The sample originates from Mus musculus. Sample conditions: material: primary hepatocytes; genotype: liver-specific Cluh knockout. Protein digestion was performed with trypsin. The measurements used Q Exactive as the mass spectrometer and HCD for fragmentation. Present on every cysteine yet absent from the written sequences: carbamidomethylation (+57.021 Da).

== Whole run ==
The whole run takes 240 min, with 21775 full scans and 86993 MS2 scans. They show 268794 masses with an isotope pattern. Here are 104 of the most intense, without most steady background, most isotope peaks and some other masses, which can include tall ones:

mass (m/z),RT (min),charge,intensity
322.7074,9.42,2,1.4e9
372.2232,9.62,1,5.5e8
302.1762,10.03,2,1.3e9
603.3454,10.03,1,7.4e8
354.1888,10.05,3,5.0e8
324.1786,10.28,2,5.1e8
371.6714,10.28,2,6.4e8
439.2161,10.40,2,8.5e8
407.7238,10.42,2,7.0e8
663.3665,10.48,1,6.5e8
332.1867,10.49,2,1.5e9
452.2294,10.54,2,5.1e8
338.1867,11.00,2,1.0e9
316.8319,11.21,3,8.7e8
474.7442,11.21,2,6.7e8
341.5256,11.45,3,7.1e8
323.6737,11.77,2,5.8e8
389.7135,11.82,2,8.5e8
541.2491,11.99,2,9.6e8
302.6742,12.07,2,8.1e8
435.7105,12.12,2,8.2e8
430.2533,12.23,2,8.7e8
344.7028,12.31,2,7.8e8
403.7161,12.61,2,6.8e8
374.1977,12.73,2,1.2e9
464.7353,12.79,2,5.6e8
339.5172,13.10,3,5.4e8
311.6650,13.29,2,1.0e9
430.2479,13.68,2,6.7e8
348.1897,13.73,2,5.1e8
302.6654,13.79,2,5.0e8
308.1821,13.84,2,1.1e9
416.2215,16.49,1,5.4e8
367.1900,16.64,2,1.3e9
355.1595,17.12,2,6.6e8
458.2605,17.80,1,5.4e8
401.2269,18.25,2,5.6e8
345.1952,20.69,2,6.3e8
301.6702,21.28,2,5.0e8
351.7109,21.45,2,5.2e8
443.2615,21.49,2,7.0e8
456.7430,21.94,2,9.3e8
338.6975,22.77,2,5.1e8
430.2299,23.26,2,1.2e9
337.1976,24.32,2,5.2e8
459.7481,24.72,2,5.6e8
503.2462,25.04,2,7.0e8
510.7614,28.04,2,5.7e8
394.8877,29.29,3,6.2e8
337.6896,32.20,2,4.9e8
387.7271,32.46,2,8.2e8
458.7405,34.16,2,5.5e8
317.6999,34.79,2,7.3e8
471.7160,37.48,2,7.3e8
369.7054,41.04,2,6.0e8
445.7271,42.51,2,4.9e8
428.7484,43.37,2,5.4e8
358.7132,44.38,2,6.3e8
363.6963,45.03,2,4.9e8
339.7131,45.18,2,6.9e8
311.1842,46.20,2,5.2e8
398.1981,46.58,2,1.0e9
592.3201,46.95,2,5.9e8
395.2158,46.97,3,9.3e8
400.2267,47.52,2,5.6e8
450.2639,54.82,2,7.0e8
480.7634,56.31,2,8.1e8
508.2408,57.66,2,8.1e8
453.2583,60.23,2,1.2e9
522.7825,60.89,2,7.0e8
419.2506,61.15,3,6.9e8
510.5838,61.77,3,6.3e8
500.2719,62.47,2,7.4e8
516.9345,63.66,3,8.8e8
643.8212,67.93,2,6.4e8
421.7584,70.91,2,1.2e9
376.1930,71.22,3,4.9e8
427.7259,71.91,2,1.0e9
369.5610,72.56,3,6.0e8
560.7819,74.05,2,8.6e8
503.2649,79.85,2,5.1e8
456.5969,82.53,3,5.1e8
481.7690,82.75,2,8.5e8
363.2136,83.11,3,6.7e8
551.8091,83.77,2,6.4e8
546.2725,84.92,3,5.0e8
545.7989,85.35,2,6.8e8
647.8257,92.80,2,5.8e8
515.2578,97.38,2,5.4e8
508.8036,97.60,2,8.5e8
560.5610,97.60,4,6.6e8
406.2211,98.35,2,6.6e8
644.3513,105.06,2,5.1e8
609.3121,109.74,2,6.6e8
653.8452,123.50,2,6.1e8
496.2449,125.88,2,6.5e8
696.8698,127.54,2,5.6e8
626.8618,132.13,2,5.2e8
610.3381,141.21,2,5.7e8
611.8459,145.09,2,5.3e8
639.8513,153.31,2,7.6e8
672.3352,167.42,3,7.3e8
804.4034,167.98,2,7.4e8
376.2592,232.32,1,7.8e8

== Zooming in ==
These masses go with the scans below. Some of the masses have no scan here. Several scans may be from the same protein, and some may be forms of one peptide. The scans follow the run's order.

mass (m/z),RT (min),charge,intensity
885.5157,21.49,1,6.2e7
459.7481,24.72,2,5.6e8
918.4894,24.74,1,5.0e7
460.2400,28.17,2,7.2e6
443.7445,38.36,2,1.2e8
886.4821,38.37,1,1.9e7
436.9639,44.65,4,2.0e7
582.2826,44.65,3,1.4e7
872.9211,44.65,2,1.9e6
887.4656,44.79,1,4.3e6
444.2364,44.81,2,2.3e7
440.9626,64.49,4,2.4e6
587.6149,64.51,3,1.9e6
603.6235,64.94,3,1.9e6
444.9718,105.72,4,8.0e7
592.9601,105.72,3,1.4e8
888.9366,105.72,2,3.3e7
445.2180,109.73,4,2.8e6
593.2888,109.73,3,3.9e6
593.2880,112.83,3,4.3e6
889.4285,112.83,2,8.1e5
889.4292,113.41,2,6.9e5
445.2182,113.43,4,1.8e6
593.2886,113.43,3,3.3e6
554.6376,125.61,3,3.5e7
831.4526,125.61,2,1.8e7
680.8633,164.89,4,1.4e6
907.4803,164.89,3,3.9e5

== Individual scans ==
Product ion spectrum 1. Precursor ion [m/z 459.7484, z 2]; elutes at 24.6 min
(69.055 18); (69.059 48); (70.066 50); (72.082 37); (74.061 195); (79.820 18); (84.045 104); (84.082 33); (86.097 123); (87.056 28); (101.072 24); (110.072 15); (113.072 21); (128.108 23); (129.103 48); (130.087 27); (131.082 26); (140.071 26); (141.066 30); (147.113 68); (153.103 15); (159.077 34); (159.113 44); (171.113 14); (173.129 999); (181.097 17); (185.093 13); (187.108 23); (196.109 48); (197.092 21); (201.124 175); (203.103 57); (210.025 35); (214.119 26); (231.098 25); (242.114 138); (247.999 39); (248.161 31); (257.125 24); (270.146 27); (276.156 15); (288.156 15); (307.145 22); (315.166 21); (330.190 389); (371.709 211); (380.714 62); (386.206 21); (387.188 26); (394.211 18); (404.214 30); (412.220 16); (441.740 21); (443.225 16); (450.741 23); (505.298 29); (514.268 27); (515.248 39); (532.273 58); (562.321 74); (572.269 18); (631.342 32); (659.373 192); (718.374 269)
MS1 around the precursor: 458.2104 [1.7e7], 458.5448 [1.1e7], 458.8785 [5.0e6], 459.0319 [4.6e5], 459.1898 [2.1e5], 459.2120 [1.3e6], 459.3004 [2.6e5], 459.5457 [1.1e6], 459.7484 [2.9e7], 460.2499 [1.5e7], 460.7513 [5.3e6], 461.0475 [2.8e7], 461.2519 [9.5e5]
Fragment matches: 72.08 is imm. V | 84.05 is imm. E-H2O | 84.08 is imm. K-NH3 | 86.10 is imm. L/I | 101.07 is imm. Q | 129.10 is y1-H2O+ | 130.09 is y1-NH3+ | 147.11 is y1+ | 159.11 is internal SV-CO | 173.13 is a2+ | 187.11 is internal SV | 201.12 is b2+ | 257.13 is internal QQ | 270.15 is b3-H2O+ | 276.16 is y2+ | 288.16 is b3+ | 315.17 is internal SVQ | 386.21 is y3-H2O+ | 387.19 is y3-NH3+ | 404.21 is y3+ | 443.23 is internal SVQQ | 450.74 is p-H2O++ | 514.27 is y4-H2O+ | 515.25 is y4-NH3+ | 532.27 is y4+ | 631.34 is y5+ | 718.37 is y6+
Candidates, best first:
  SISVQQEK (confidence 99%)
From: ATP synthase peripheral stalk subunit b, mitochondrial (Atp5pb, Q9CQQ7)

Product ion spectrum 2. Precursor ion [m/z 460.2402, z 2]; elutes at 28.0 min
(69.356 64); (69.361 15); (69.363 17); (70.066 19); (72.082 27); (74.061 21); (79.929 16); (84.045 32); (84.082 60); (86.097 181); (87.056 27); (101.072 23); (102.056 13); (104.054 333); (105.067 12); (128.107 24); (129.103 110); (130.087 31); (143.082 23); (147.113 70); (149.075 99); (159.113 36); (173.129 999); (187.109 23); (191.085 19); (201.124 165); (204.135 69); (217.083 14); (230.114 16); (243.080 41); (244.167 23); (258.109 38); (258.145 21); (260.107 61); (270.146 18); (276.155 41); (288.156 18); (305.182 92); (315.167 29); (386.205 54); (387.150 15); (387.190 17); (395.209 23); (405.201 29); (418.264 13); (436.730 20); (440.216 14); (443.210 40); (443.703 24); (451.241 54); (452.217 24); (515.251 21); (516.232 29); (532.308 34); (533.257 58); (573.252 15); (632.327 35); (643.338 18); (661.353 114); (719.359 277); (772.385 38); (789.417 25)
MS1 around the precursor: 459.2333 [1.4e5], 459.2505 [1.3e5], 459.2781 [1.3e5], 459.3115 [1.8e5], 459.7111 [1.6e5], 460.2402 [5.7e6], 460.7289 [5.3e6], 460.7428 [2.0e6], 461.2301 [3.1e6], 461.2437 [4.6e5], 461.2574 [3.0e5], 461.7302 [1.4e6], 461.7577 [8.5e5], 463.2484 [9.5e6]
Against scan 1, this peptide measures about 0.98 Da heavier. The peaks in common include scan 1's b2+, b3+, y1+ and y2+. Shifted by that mass: that scan's y4+ to 533.26, y5+ to 632.33, y6+ to 719.36.
Fragment matches: 72.08 is imm. V | 84.05 is imm. E-H2O | 84.08 is imm. K-NH3 | 86.10 is imm. L/I | 101.07 is imm. Q | 102.06 is imm. E | 129.10 is y1-H2O+ | 130.09 is y1-NH3+ | 147.11 is y1+ | 159.11 is internal SV-CO | 173.13 is a2+ | 187.11 is internal SV | 201.12 is b2+ | 230.11 is internal Q(+0.98)Q-CO | 258.11 is internal Q(+0.98)Q | 258.15 is y2-H2O+ | 270.15 is b3-H2O+ | 276.16 is y2+ | 288.16 is b3+ | 386.21 is y3-H2O+ | 387.15 is internal Q(+0.98)QE | 387.19 is y3-NH3+ | 515.25 is y4-H2O+ | 516.23 is y4-NH3+ | 533.26 is y4+ | 632.33 is y5+ | 719.36 is y6+
Candidates, best first:
  SISVQ(+0.98)QEK (confidence 65%)
  SISVQQ(+0.98)EK (confidence 35%)
The site of the modification is ambiguous.
From: ATP synthase peripheral stalk subunit b, mitochondrial (Atp5pb, Q9CQQ7)

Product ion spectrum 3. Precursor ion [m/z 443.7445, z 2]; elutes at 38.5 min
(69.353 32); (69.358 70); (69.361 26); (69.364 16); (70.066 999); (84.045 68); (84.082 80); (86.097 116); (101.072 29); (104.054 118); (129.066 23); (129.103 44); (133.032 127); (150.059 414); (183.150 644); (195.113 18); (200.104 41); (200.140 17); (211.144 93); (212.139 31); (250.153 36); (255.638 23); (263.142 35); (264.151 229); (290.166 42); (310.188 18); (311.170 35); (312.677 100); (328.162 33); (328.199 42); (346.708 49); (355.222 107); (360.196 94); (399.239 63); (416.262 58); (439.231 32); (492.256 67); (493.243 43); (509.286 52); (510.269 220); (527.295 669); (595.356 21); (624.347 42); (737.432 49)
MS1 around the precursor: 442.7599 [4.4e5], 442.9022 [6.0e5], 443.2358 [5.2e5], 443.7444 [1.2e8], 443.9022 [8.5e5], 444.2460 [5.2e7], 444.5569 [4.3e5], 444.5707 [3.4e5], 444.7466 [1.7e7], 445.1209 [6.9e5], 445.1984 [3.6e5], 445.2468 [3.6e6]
Fragment matches: 70.07 is imm. P | 84.05 is imm. Q-NH3 | 84.08 is imm. K-NH3 | 86.10 is imm. L/I | 101.07 is imm. Q | 104.05 is imm. M | 150.06 is y1+ | 183.15 is internal PI-CO | 200.10 is internal AQ | 200.14 is b2+ | 211.14 is internal PI | 255.64 is b5-NH3++ | 263.14 is y2+ | 264.15 is b5++ | 310.19 is b3-H2O+ | 311.17 is b3-NH3+ | 312.68 is b6++ | 328.16 is internal QAQ | 328.20 is b3+ | 360.20 is y3+ | 399.24 is b4+ | 509.29 is b5-H2O+ | 510.27 is b5-NH3+ | 527.30 is b5+ | 624.35 is b6+ | 737.43 is b7+
Candidates, best first:
  KAQAQPIM (confidence 99%)
From: ATP synthase peripheral stalk subunit b, mitochondrial (Atp5pb, Q9CQQ7)

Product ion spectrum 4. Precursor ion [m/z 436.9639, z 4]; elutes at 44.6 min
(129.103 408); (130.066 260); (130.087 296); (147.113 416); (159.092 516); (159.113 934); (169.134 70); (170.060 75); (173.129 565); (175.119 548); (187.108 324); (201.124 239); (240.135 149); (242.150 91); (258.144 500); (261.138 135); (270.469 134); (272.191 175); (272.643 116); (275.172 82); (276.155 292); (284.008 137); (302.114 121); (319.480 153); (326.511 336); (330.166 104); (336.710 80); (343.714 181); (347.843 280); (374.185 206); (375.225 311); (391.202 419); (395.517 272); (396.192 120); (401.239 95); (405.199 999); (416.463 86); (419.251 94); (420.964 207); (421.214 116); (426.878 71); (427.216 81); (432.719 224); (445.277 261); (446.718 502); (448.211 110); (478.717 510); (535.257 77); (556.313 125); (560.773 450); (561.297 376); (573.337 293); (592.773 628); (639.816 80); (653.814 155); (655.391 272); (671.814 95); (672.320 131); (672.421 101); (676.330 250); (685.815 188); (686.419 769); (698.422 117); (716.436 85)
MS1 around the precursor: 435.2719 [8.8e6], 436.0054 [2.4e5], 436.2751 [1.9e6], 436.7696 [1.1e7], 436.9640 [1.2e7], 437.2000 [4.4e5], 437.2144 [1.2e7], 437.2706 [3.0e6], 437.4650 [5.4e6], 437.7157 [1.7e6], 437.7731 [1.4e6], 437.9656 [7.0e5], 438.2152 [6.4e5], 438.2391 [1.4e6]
Fragment matches: 129.10 is y1-H2O+ | 130.09 is y1-NH3+ | 147.11 is y1+ | 159.09 is imm. W | 258.14 is y2-H2O+ | 270.47 is b6+++ | 272.64 is y4-NH3++ | 276.16 is y2+ | 319.48 is b7+++ | 375.23 is y3+ | 395.52 is b9+++ | 396.19 is b6-H2O++ | 405.20 is b6++ | 420.96 is p-CH4SO++++ | 421.21 is p-CH4SO++++ isotope | 478.72 is b7++ | 535.26 is b8++ | 592.77 is b9++ | 676.33 is y5+ | 685.82 is b10++
Candidates, best first:
  RKEEEHM(+15.99)IDWVEK (confidence 99%)
From: ATP synthase peripheral stalk subunit b, mitochondrial (Atp5pb, Q9CQQ7)

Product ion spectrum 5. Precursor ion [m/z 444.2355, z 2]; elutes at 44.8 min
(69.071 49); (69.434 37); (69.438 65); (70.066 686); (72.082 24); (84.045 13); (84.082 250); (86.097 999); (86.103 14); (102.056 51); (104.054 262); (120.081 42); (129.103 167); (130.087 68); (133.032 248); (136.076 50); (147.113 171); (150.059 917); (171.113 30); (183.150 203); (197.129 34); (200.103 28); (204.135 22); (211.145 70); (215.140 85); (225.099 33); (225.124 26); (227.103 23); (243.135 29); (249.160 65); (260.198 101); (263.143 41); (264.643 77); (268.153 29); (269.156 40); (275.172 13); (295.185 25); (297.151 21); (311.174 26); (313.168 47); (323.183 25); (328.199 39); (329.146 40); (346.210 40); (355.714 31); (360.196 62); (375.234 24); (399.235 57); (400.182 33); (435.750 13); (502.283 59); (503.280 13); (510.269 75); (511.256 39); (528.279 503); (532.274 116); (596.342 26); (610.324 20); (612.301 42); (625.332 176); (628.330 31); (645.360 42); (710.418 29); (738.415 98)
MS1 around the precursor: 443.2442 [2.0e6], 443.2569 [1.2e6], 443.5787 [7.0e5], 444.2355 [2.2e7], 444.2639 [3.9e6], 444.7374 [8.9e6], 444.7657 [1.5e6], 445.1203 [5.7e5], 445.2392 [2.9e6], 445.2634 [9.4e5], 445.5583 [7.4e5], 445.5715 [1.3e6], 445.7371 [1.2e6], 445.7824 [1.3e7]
Against scan 3, this peptide measures about 0.98 Da heavier. Recurring here: scan 3's b3+, b4+, y1+, y2+ and y3+. Moved by the same mass, divided by the ion's charge: that scan's b5+ to 528.28, b5++ to 264.64, b6+ to 625.33, b6++ to 313.17, b7+ to 738.42.
Fragment matches: 70.07 is imm. P | 84.05 is imm. Q-NH3 | 84.08 is imm. K-NH3 | 86.10 is imm. L/I | 104.05 is imm. M | 150.06 is y1+ | 183.15 is internal PI-CO | 200.10 is internal AQ | 211.15 is internal PI | 227.10 is internal Q(+0.98)P | 263.14 is y2+ | 264.64 is b5++ | 311.17 is b3-NH3+ | 313.17 is b6++ | 328.20 is b3+ | 329.15 is internal QAQ(+0.98) | 360.20 is y3+ | 399.24 is b4+ | 400.18 is internal AQAQ(+0.98) | 510.27 is b5-H2O+ | 511.26 is b5-NH3+ | 528.28 is b5+ | 625.33 is b6+ | 710.42 is a7+ | 738.42 is b7+
Candidates, best first:
  KAQAQ(+0.98)PIM (confidence 95%)
From: ATP synthase peripheral stalk subunit b, mitochondrial (Atp5pb, Q9CQQ7)

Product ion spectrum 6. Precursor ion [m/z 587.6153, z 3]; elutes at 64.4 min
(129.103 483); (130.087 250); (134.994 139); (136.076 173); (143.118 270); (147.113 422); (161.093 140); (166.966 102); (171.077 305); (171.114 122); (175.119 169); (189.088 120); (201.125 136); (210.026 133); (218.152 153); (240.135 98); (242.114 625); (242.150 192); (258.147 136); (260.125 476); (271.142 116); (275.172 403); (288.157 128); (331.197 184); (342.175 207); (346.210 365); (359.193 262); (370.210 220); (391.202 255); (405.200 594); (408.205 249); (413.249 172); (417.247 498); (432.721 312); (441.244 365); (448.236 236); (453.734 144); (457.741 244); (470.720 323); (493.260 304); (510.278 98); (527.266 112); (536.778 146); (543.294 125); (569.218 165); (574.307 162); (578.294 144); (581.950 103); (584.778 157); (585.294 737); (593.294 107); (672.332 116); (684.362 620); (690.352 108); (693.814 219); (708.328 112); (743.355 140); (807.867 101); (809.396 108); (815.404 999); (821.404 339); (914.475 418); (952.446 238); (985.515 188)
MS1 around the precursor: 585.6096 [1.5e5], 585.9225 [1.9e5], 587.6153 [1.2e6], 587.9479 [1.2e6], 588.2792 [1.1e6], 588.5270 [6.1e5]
Relative to scan 4, this peptide measures about 16.00 Da heavier. Shared peaks include that scan's b6++ and y1+. Moved by the same mass, divided by the ion's charge: scan 4's b10++ to 693.81.
Fragment matches: 129.10 is y1-H2O+ | 130.09 is y1-NH3+ | 147.11 is y1+ | 258.15 is y2-H2O+ | 405.20 is b6++ | 470.72 is b7++ | 527.27 is b8++ | 543.29 is b4+ | 584.78 is b9++ | 593.29 is y4+ | 672.33 is b5+ | 693.81 is b10++ | 708.33 is y5+ | 743.36 is b11++ | 807.87 is b12++ | 809.40 is b6+ | 821.40 is y6+ | 952.45 is y7+
Candidates, best first:
  RKEEEHMIDW(+31.99)VEK (confidence 90%)
From: ATP synthase peripheral stalk subunit b, mitochondrial (Atp5pb, Q9CQQ7)

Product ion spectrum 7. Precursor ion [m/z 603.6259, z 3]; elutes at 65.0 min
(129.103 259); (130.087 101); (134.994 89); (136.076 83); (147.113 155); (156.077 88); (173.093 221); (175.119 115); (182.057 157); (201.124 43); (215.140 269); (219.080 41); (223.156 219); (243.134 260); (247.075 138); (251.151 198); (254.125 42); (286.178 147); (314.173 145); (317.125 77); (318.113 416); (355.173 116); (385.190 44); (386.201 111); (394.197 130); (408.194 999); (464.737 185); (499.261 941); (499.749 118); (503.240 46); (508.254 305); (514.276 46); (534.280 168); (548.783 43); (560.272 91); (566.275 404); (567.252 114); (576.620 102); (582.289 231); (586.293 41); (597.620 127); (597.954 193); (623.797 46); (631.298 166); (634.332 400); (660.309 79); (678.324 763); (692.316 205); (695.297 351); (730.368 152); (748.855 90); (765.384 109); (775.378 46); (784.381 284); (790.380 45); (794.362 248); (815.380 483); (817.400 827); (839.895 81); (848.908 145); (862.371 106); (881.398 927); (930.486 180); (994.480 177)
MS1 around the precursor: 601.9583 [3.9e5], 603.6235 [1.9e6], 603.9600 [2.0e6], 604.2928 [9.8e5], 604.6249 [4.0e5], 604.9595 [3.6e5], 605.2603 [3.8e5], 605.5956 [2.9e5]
Fragment matches: -
Candidates, best first: unassigned

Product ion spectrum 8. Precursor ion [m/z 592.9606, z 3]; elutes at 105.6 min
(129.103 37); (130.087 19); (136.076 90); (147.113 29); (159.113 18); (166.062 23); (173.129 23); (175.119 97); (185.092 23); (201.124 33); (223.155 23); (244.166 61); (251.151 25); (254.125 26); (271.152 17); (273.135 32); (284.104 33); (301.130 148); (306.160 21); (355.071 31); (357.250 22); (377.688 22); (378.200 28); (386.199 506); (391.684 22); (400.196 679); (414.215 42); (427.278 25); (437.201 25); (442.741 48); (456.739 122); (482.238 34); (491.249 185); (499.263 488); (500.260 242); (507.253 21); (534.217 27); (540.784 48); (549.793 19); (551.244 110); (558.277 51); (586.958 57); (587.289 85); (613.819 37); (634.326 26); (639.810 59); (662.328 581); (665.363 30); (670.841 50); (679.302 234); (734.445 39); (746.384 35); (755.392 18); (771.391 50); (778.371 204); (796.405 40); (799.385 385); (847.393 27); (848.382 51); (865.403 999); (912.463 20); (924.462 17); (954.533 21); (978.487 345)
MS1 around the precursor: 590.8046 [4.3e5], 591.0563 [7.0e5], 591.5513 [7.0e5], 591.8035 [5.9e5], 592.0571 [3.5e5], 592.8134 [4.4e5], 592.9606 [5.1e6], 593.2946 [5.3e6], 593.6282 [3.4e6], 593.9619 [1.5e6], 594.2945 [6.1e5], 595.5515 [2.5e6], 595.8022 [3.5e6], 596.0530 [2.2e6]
Fragment matches: 136.08 is imm. Y | 173.13 is internal IS-CO | 175.12 is y1+ | 201.12 is internal IS | 223.16 is internal HI-CO | 251.15 is internal HI | 254.13 is b2-NH3+ | 271.15 is b2+ | 273.14 is internal YH-CO | 301.13 is internal YH | 306.16 is y2+ | 391.68 is b6-NH3++ | 400.20 is b6++ | 414.22 is internal YHI | 437.20 is y3+ | 456.74 is b7++ | 482.24 is b4-NH3+ | 491.25 is b8-H2O++ | 499.26 is b4+ | 500.26 is b8++ | 534.22 is y4-NH3+ | 540.78 is b9-H2O++ | 549.79 is b9++ | 551.24 is y4+ | 558.28 is y9++ | 586.96 is p-H2O+++ | 587.29 is p-NH3+++ | 613.82 is b10++ | 639.81 is y10++ | 662.33 is b5+ | 670.84 is b11++ | 679.30 is y5+ | 771.39 is a6+ | 778.37 is y6+ | 799.39 is b6+ | 847.39 is y7-H2O+ | 848.38 is y7-NH3+ | 865.40 is y7+ | 912.46 is b7+ | 978.49 is y8+
Candidates, best first:
  NRLDYHISVQNMMR (confidence 99%)
From: ATP synthase peripheral stalk subunit b, mitochondrial (Atp5pb, Q9CQQ7)

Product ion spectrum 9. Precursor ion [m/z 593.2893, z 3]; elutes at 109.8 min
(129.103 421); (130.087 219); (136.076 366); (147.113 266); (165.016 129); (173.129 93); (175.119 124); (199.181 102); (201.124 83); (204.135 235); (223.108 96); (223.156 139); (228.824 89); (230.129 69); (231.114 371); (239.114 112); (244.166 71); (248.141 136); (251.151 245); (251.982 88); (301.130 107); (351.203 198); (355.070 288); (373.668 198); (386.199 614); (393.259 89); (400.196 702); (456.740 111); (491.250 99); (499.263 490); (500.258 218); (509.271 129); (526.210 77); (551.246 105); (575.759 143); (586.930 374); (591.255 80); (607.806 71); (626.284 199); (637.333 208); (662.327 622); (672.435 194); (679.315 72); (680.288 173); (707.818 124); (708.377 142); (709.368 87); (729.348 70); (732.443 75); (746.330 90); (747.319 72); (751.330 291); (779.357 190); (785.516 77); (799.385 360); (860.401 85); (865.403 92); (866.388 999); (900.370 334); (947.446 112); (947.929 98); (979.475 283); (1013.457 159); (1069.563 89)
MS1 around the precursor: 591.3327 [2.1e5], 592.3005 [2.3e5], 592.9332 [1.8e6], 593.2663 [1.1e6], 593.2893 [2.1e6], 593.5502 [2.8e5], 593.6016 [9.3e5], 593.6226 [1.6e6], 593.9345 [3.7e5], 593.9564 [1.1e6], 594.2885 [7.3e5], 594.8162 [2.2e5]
Relative to scan 8, this peptide measures about 0.99 Da heavier. Recurring here: that scan's b4+, b5+, b6+, b6++, b7++, b8++, y1+ and y4+. Shifted by that mass: that scan's y5+ to 680.29, y6+ to 779.36, y7+ to 866.39, y8+ to 979.48.
Fragment matches: 136.08 is imm. Y | 175.12 is y1+ | 400.20 is b6++ | 456.74 is b7++ | 491.25 is b8-H2O++ | 499.26 is b4+ | 500.26 is b8++ | 551.25 is y4+ | 662.33 is b5+ | 680.29 is y5+ | 779.36 is y6+ | 799.39 is b6+ | 866.39 is y7+ | 979.48 is y8+
Candidates, best first:
  NRLDYHISVQ(+0.98)NMMR (confidence 95%)
From: ATP synthase peripheral stalk subunit b, mitochondrial (Atp5pb, Q9CQQ7)

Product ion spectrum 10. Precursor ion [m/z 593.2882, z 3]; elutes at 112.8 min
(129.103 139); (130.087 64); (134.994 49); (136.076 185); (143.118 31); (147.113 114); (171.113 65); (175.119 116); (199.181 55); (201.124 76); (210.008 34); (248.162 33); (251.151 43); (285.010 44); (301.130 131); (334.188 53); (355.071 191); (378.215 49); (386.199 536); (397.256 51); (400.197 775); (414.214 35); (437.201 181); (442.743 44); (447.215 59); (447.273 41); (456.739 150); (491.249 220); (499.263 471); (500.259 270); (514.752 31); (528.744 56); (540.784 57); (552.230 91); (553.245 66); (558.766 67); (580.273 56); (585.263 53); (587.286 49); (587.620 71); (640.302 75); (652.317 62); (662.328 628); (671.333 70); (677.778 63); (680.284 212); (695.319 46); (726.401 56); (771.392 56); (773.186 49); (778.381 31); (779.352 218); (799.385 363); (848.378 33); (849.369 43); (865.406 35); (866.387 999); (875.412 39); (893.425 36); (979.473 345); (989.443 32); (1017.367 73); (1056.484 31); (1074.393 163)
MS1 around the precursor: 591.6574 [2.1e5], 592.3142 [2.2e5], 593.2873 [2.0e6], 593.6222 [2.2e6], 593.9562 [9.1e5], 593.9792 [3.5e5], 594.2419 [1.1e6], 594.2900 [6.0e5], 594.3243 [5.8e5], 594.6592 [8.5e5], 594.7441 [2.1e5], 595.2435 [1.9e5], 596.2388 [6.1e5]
The same precursor as scan 9, but 3 min later. A modification may sit on another residue here, which would move the fragments between the two sites. Recurring here: scan 9's b6++, b7++, b8++, y1+, y5+, y6+, y7+ and y8+.
Fragment matches: 136.08 is imm. Y | 175.12 is y1+ | 201.12 is internal IS | 251.15 is internal HI | 301.13 is internal YH | 400.20 is b6++ | 414.21 is internal YHI | 437.20 is y3+ | 456.74 is b7++ | 491.25 is b8-H2O++ | 499.26 is b4+ | 500.26 is b8++ | 540.78 is b9-H2O++ | 552.23 is y4+ | 558.77 is y9++ | 587.29 is p-H2O+++ | 587.62 is p-H2O+++ isotope | 640.30 is y10++ | 662.33 is b5+ | 671.33 is b11++ | 680.28 is y5+ | 771.39 is a6+ | 779.35 is y6+ | 799.39 is b6+ | 848.38 is y7-H2O+ | 849.37 is y7-NH3+ | 866.39 is y7+ | 979.47 is y8+
Candidates, best first:
  NRLDYHISVQN(+0.98)MMR (confidence 98%)
From: ATP synthase peripheral stalk subunit b, mitochondrial (Atp5pb, Q9CQQ7)

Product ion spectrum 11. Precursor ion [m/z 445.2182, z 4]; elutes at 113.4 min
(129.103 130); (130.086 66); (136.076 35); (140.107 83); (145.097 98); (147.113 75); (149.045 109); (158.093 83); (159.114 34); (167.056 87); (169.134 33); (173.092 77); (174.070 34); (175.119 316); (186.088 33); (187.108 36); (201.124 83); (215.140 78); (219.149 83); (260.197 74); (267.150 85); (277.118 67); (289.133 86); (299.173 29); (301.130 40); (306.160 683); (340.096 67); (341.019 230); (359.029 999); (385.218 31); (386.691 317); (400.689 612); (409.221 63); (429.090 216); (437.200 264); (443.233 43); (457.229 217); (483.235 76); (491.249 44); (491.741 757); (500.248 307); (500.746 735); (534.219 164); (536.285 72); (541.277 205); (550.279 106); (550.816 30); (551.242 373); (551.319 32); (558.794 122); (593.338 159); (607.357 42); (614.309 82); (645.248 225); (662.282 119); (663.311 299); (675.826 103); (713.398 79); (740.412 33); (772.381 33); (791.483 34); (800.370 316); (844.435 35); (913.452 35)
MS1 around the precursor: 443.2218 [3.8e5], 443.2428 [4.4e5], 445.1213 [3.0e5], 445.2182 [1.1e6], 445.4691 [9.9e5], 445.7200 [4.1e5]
Relative to scan 8, the neutral mass is about 0.98 Da heavier. Shared peaks include that scan's y1+, y2+, y3+ and y4+. Moved by the same mass, divided by the ion's charge: that scan's b4+ to 500.25, b5+ to 663.31, b6+ to 800.37, b6++ to 400.69, b7+ to 913.45.
Fragment matches: 136.08 is imm. Y | 158.09 is y1-NH3+ | 159.11 is internal SV-CO | 175.12 is y1+ | 187.11 is internal SV | 201.12 is internal IS | 289.13 is y2-NH3+ | 301.13 is internal YH | 306.16 is y2+ | 385.22 is b3+ | 400.69 is b6++ | 437.20 is y3+ | 457.23 is b7++ | 491.74 is b8-H2O++ | 500.25 is b4+ | 500.75 is b8++ | 534.22 is y4-NH3+ | 541.28 is b9-H2O++ | 550.28 is b9++ | 551.24 is y4+ | 614.31 is b10++ | 662.28 is y5-NH3+ | 663.31 is b5+ | 800.37 is b6+ | 913.45 is b7+
Candidates, best first:
  N(+0.98)RLDYHISVQNMMR (confidence 98%)
From: ATP synthase peripheral stalk subunit b, mitochondrial (Atp5pb, Q9CQQ7)

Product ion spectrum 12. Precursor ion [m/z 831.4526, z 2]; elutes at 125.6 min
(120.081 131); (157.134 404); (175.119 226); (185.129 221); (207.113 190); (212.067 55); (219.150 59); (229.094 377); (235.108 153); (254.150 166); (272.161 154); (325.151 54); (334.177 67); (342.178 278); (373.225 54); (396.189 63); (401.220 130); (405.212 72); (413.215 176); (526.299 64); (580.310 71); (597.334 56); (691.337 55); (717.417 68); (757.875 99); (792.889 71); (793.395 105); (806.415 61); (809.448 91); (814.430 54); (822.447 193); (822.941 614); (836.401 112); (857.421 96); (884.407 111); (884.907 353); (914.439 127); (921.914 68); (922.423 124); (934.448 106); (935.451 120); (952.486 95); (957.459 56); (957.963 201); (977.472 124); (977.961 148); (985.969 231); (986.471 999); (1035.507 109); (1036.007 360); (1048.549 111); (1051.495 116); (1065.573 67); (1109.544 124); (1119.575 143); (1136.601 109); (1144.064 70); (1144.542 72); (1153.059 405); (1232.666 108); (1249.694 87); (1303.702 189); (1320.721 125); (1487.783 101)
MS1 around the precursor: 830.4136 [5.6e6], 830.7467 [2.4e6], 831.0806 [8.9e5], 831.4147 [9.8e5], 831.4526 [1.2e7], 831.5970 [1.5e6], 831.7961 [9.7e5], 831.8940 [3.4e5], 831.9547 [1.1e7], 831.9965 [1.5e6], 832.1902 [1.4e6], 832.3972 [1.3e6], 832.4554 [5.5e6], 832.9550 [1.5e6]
Fragment matches: 175.12 is y1+ | 212.07 is b2-NH3+ | 229.09 is b2+ | 325.15 is b3-NH3+ | 342.18 is b3+ | 396.19 is b4-NH3+ | 413.22 is b4+ | 526.30 is b5+ | 580.31 is b6-NH3+ | 597.33 is b6+ | 717.42 is y12++ | 806.42 is y6-NH3+ | 822.45 is p-H2O++ | 822.94 is p-NH3++ | 935.45 is y7-NH3+ | 952.49 is y7+ | 1048.55 is y8-NH3+ | 1065.57 is y8+ | 1119.58 is y9-NH3+ | 1136.60 is y9+ | 1232.67 is y10-NH3+ | 1249.69 is y10+ | 1303.70 is y11-NH3+ | 1320.72 is y11+ | 1487.78 is b13+
Candidates, best first:
  NNIALALEVTYRER (confidence 99%)
From: ATP synthase peripheral stalk subunit b, mitochondrial (Atp5pb, Q9CQQ7)

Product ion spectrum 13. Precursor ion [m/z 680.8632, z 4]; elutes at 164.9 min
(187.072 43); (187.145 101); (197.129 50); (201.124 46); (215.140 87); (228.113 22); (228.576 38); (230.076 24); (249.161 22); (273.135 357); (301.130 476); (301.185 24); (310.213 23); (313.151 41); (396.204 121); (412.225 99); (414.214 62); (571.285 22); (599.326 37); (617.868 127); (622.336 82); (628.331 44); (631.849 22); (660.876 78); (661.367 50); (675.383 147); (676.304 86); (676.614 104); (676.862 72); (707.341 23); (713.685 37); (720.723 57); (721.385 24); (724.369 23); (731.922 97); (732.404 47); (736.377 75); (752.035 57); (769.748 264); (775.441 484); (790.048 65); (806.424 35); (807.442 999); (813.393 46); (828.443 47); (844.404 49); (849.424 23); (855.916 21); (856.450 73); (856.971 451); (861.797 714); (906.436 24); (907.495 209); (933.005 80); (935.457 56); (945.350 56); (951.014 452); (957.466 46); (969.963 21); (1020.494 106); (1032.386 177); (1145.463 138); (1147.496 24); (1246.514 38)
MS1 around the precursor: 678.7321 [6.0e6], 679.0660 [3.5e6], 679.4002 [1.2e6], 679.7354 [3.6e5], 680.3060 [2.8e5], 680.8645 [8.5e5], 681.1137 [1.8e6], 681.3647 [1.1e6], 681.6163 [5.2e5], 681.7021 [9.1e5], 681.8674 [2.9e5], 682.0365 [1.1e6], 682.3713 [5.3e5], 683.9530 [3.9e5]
Fragment matches: 201.12 is internal VT | 273.14 is a2+ | 301.13 is b2+ | 396.20 is b3-H2O+ | 412.23 is y6++ | 414.21 is b3+ | 676.30 is b5+ | 720.72 is y18+++ | 724.37 is y5+ | 736.38 is b12++ | 769.75 is y19+++ | 806.42 is b20+++ | 807.44 is y20+++ | 828.44 is b14++ | 861.80 is y21+++ | 935.46 is y7-NH3+
Candidates, best first:
  HYLFDVQRNNIALALEVTYRER (confidence 99%)
From: ATP synthase peripheral stalk subunit b, mitochondrial (Atp5pb, Q9CQQ7)

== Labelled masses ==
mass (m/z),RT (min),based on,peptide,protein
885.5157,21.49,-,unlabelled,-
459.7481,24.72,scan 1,SISVQQEK,Atp5pb
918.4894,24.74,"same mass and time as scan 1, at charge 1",SISVQQEK,Atp5pb
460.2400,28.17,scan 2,SISVQ(+0.98)QEK (site uncertain),Atp5pb
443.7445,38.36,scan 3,KAQAQPIM,Atp5pb
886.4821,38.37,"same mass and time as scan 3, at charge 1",KAQAQPIM,Atp5pb
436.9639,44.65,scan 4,RKEEEHM(+15.99)IDWVEK,Atp5pb
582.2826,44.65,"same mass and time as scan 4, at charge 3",RKEEEHM(+15.99)IDWVEK,Atp5pb
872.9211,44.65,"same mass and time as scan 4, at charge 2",RKEEEHM(+15.99)IDWVEK,Atp5pb
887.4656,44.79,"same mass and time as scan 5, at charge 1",KAQAQ(+0.98)PIM,Atp5pb
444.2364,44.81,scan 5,KAQAQ(+0.98)PIM,Atp5pb
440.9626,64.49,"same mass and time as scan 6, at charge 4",RKEEEHMIDW(+31.99)VEK,Atp5pb
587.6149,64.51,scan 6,RKEEEHMIDW(+31.99)VEK,Atp5pb
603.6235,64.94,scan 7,unlabelled,-
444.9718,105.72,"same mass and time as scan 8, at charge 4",NRLDYHISVQNMMR,Atp5pb
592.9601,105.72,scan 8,NRLDYHISVQNMMR,Atp5pb
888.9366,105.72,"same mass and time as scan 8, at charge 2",NRLDYHISVQNMMR,Atp5pb
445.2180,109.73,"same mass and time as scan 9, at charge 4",NRLDYHISVQ(+0.98)NMMR,Atp5pb
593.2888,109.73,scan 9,NRLDYHISVQ(+0.98)NMMR,Atp5pb
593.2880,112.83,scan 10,NRLDYHISVQN(+0.98)MMR,Atp5pb
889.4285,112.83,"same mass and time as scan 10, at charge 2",NRLDYHISVQN(+0.98)MMR,Atp5pb
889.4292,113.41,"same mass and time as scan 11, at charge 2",N(+0.98)RLDYHISVQNMMR,Atp5pb
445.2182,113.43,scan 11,N(+0.98)RLDYHISVQNMMR,Atp5pb
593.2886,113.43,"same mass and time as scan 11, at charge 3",N(+0.98)RLDYHISVQNMMR,Atp5pb
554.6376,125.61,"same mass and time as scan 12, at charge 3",NNIALALEVTYRER,Atp5pb
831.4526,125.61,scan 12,NNIALALEVTYRER,Atp5pb
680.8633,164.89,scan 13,HYLFDVQRNNIALALEVTYRER,Atp5pb
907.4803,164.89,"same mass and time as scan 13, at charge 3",HYLFDVQRNNIALALEVTYRER,Atp5pb

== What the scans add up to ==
- Scans 1, 2, 3, 4, 5, 6, 8, 9, 10, 11, 12 and 13: 6 peptides of ATP synthase peripheral stalk subunit b, mitochondrial (Atp5pb, Q9CQQ7). These scans cover residues 164-185, 195-221, 226-233 and 249-256 of its 256 residues.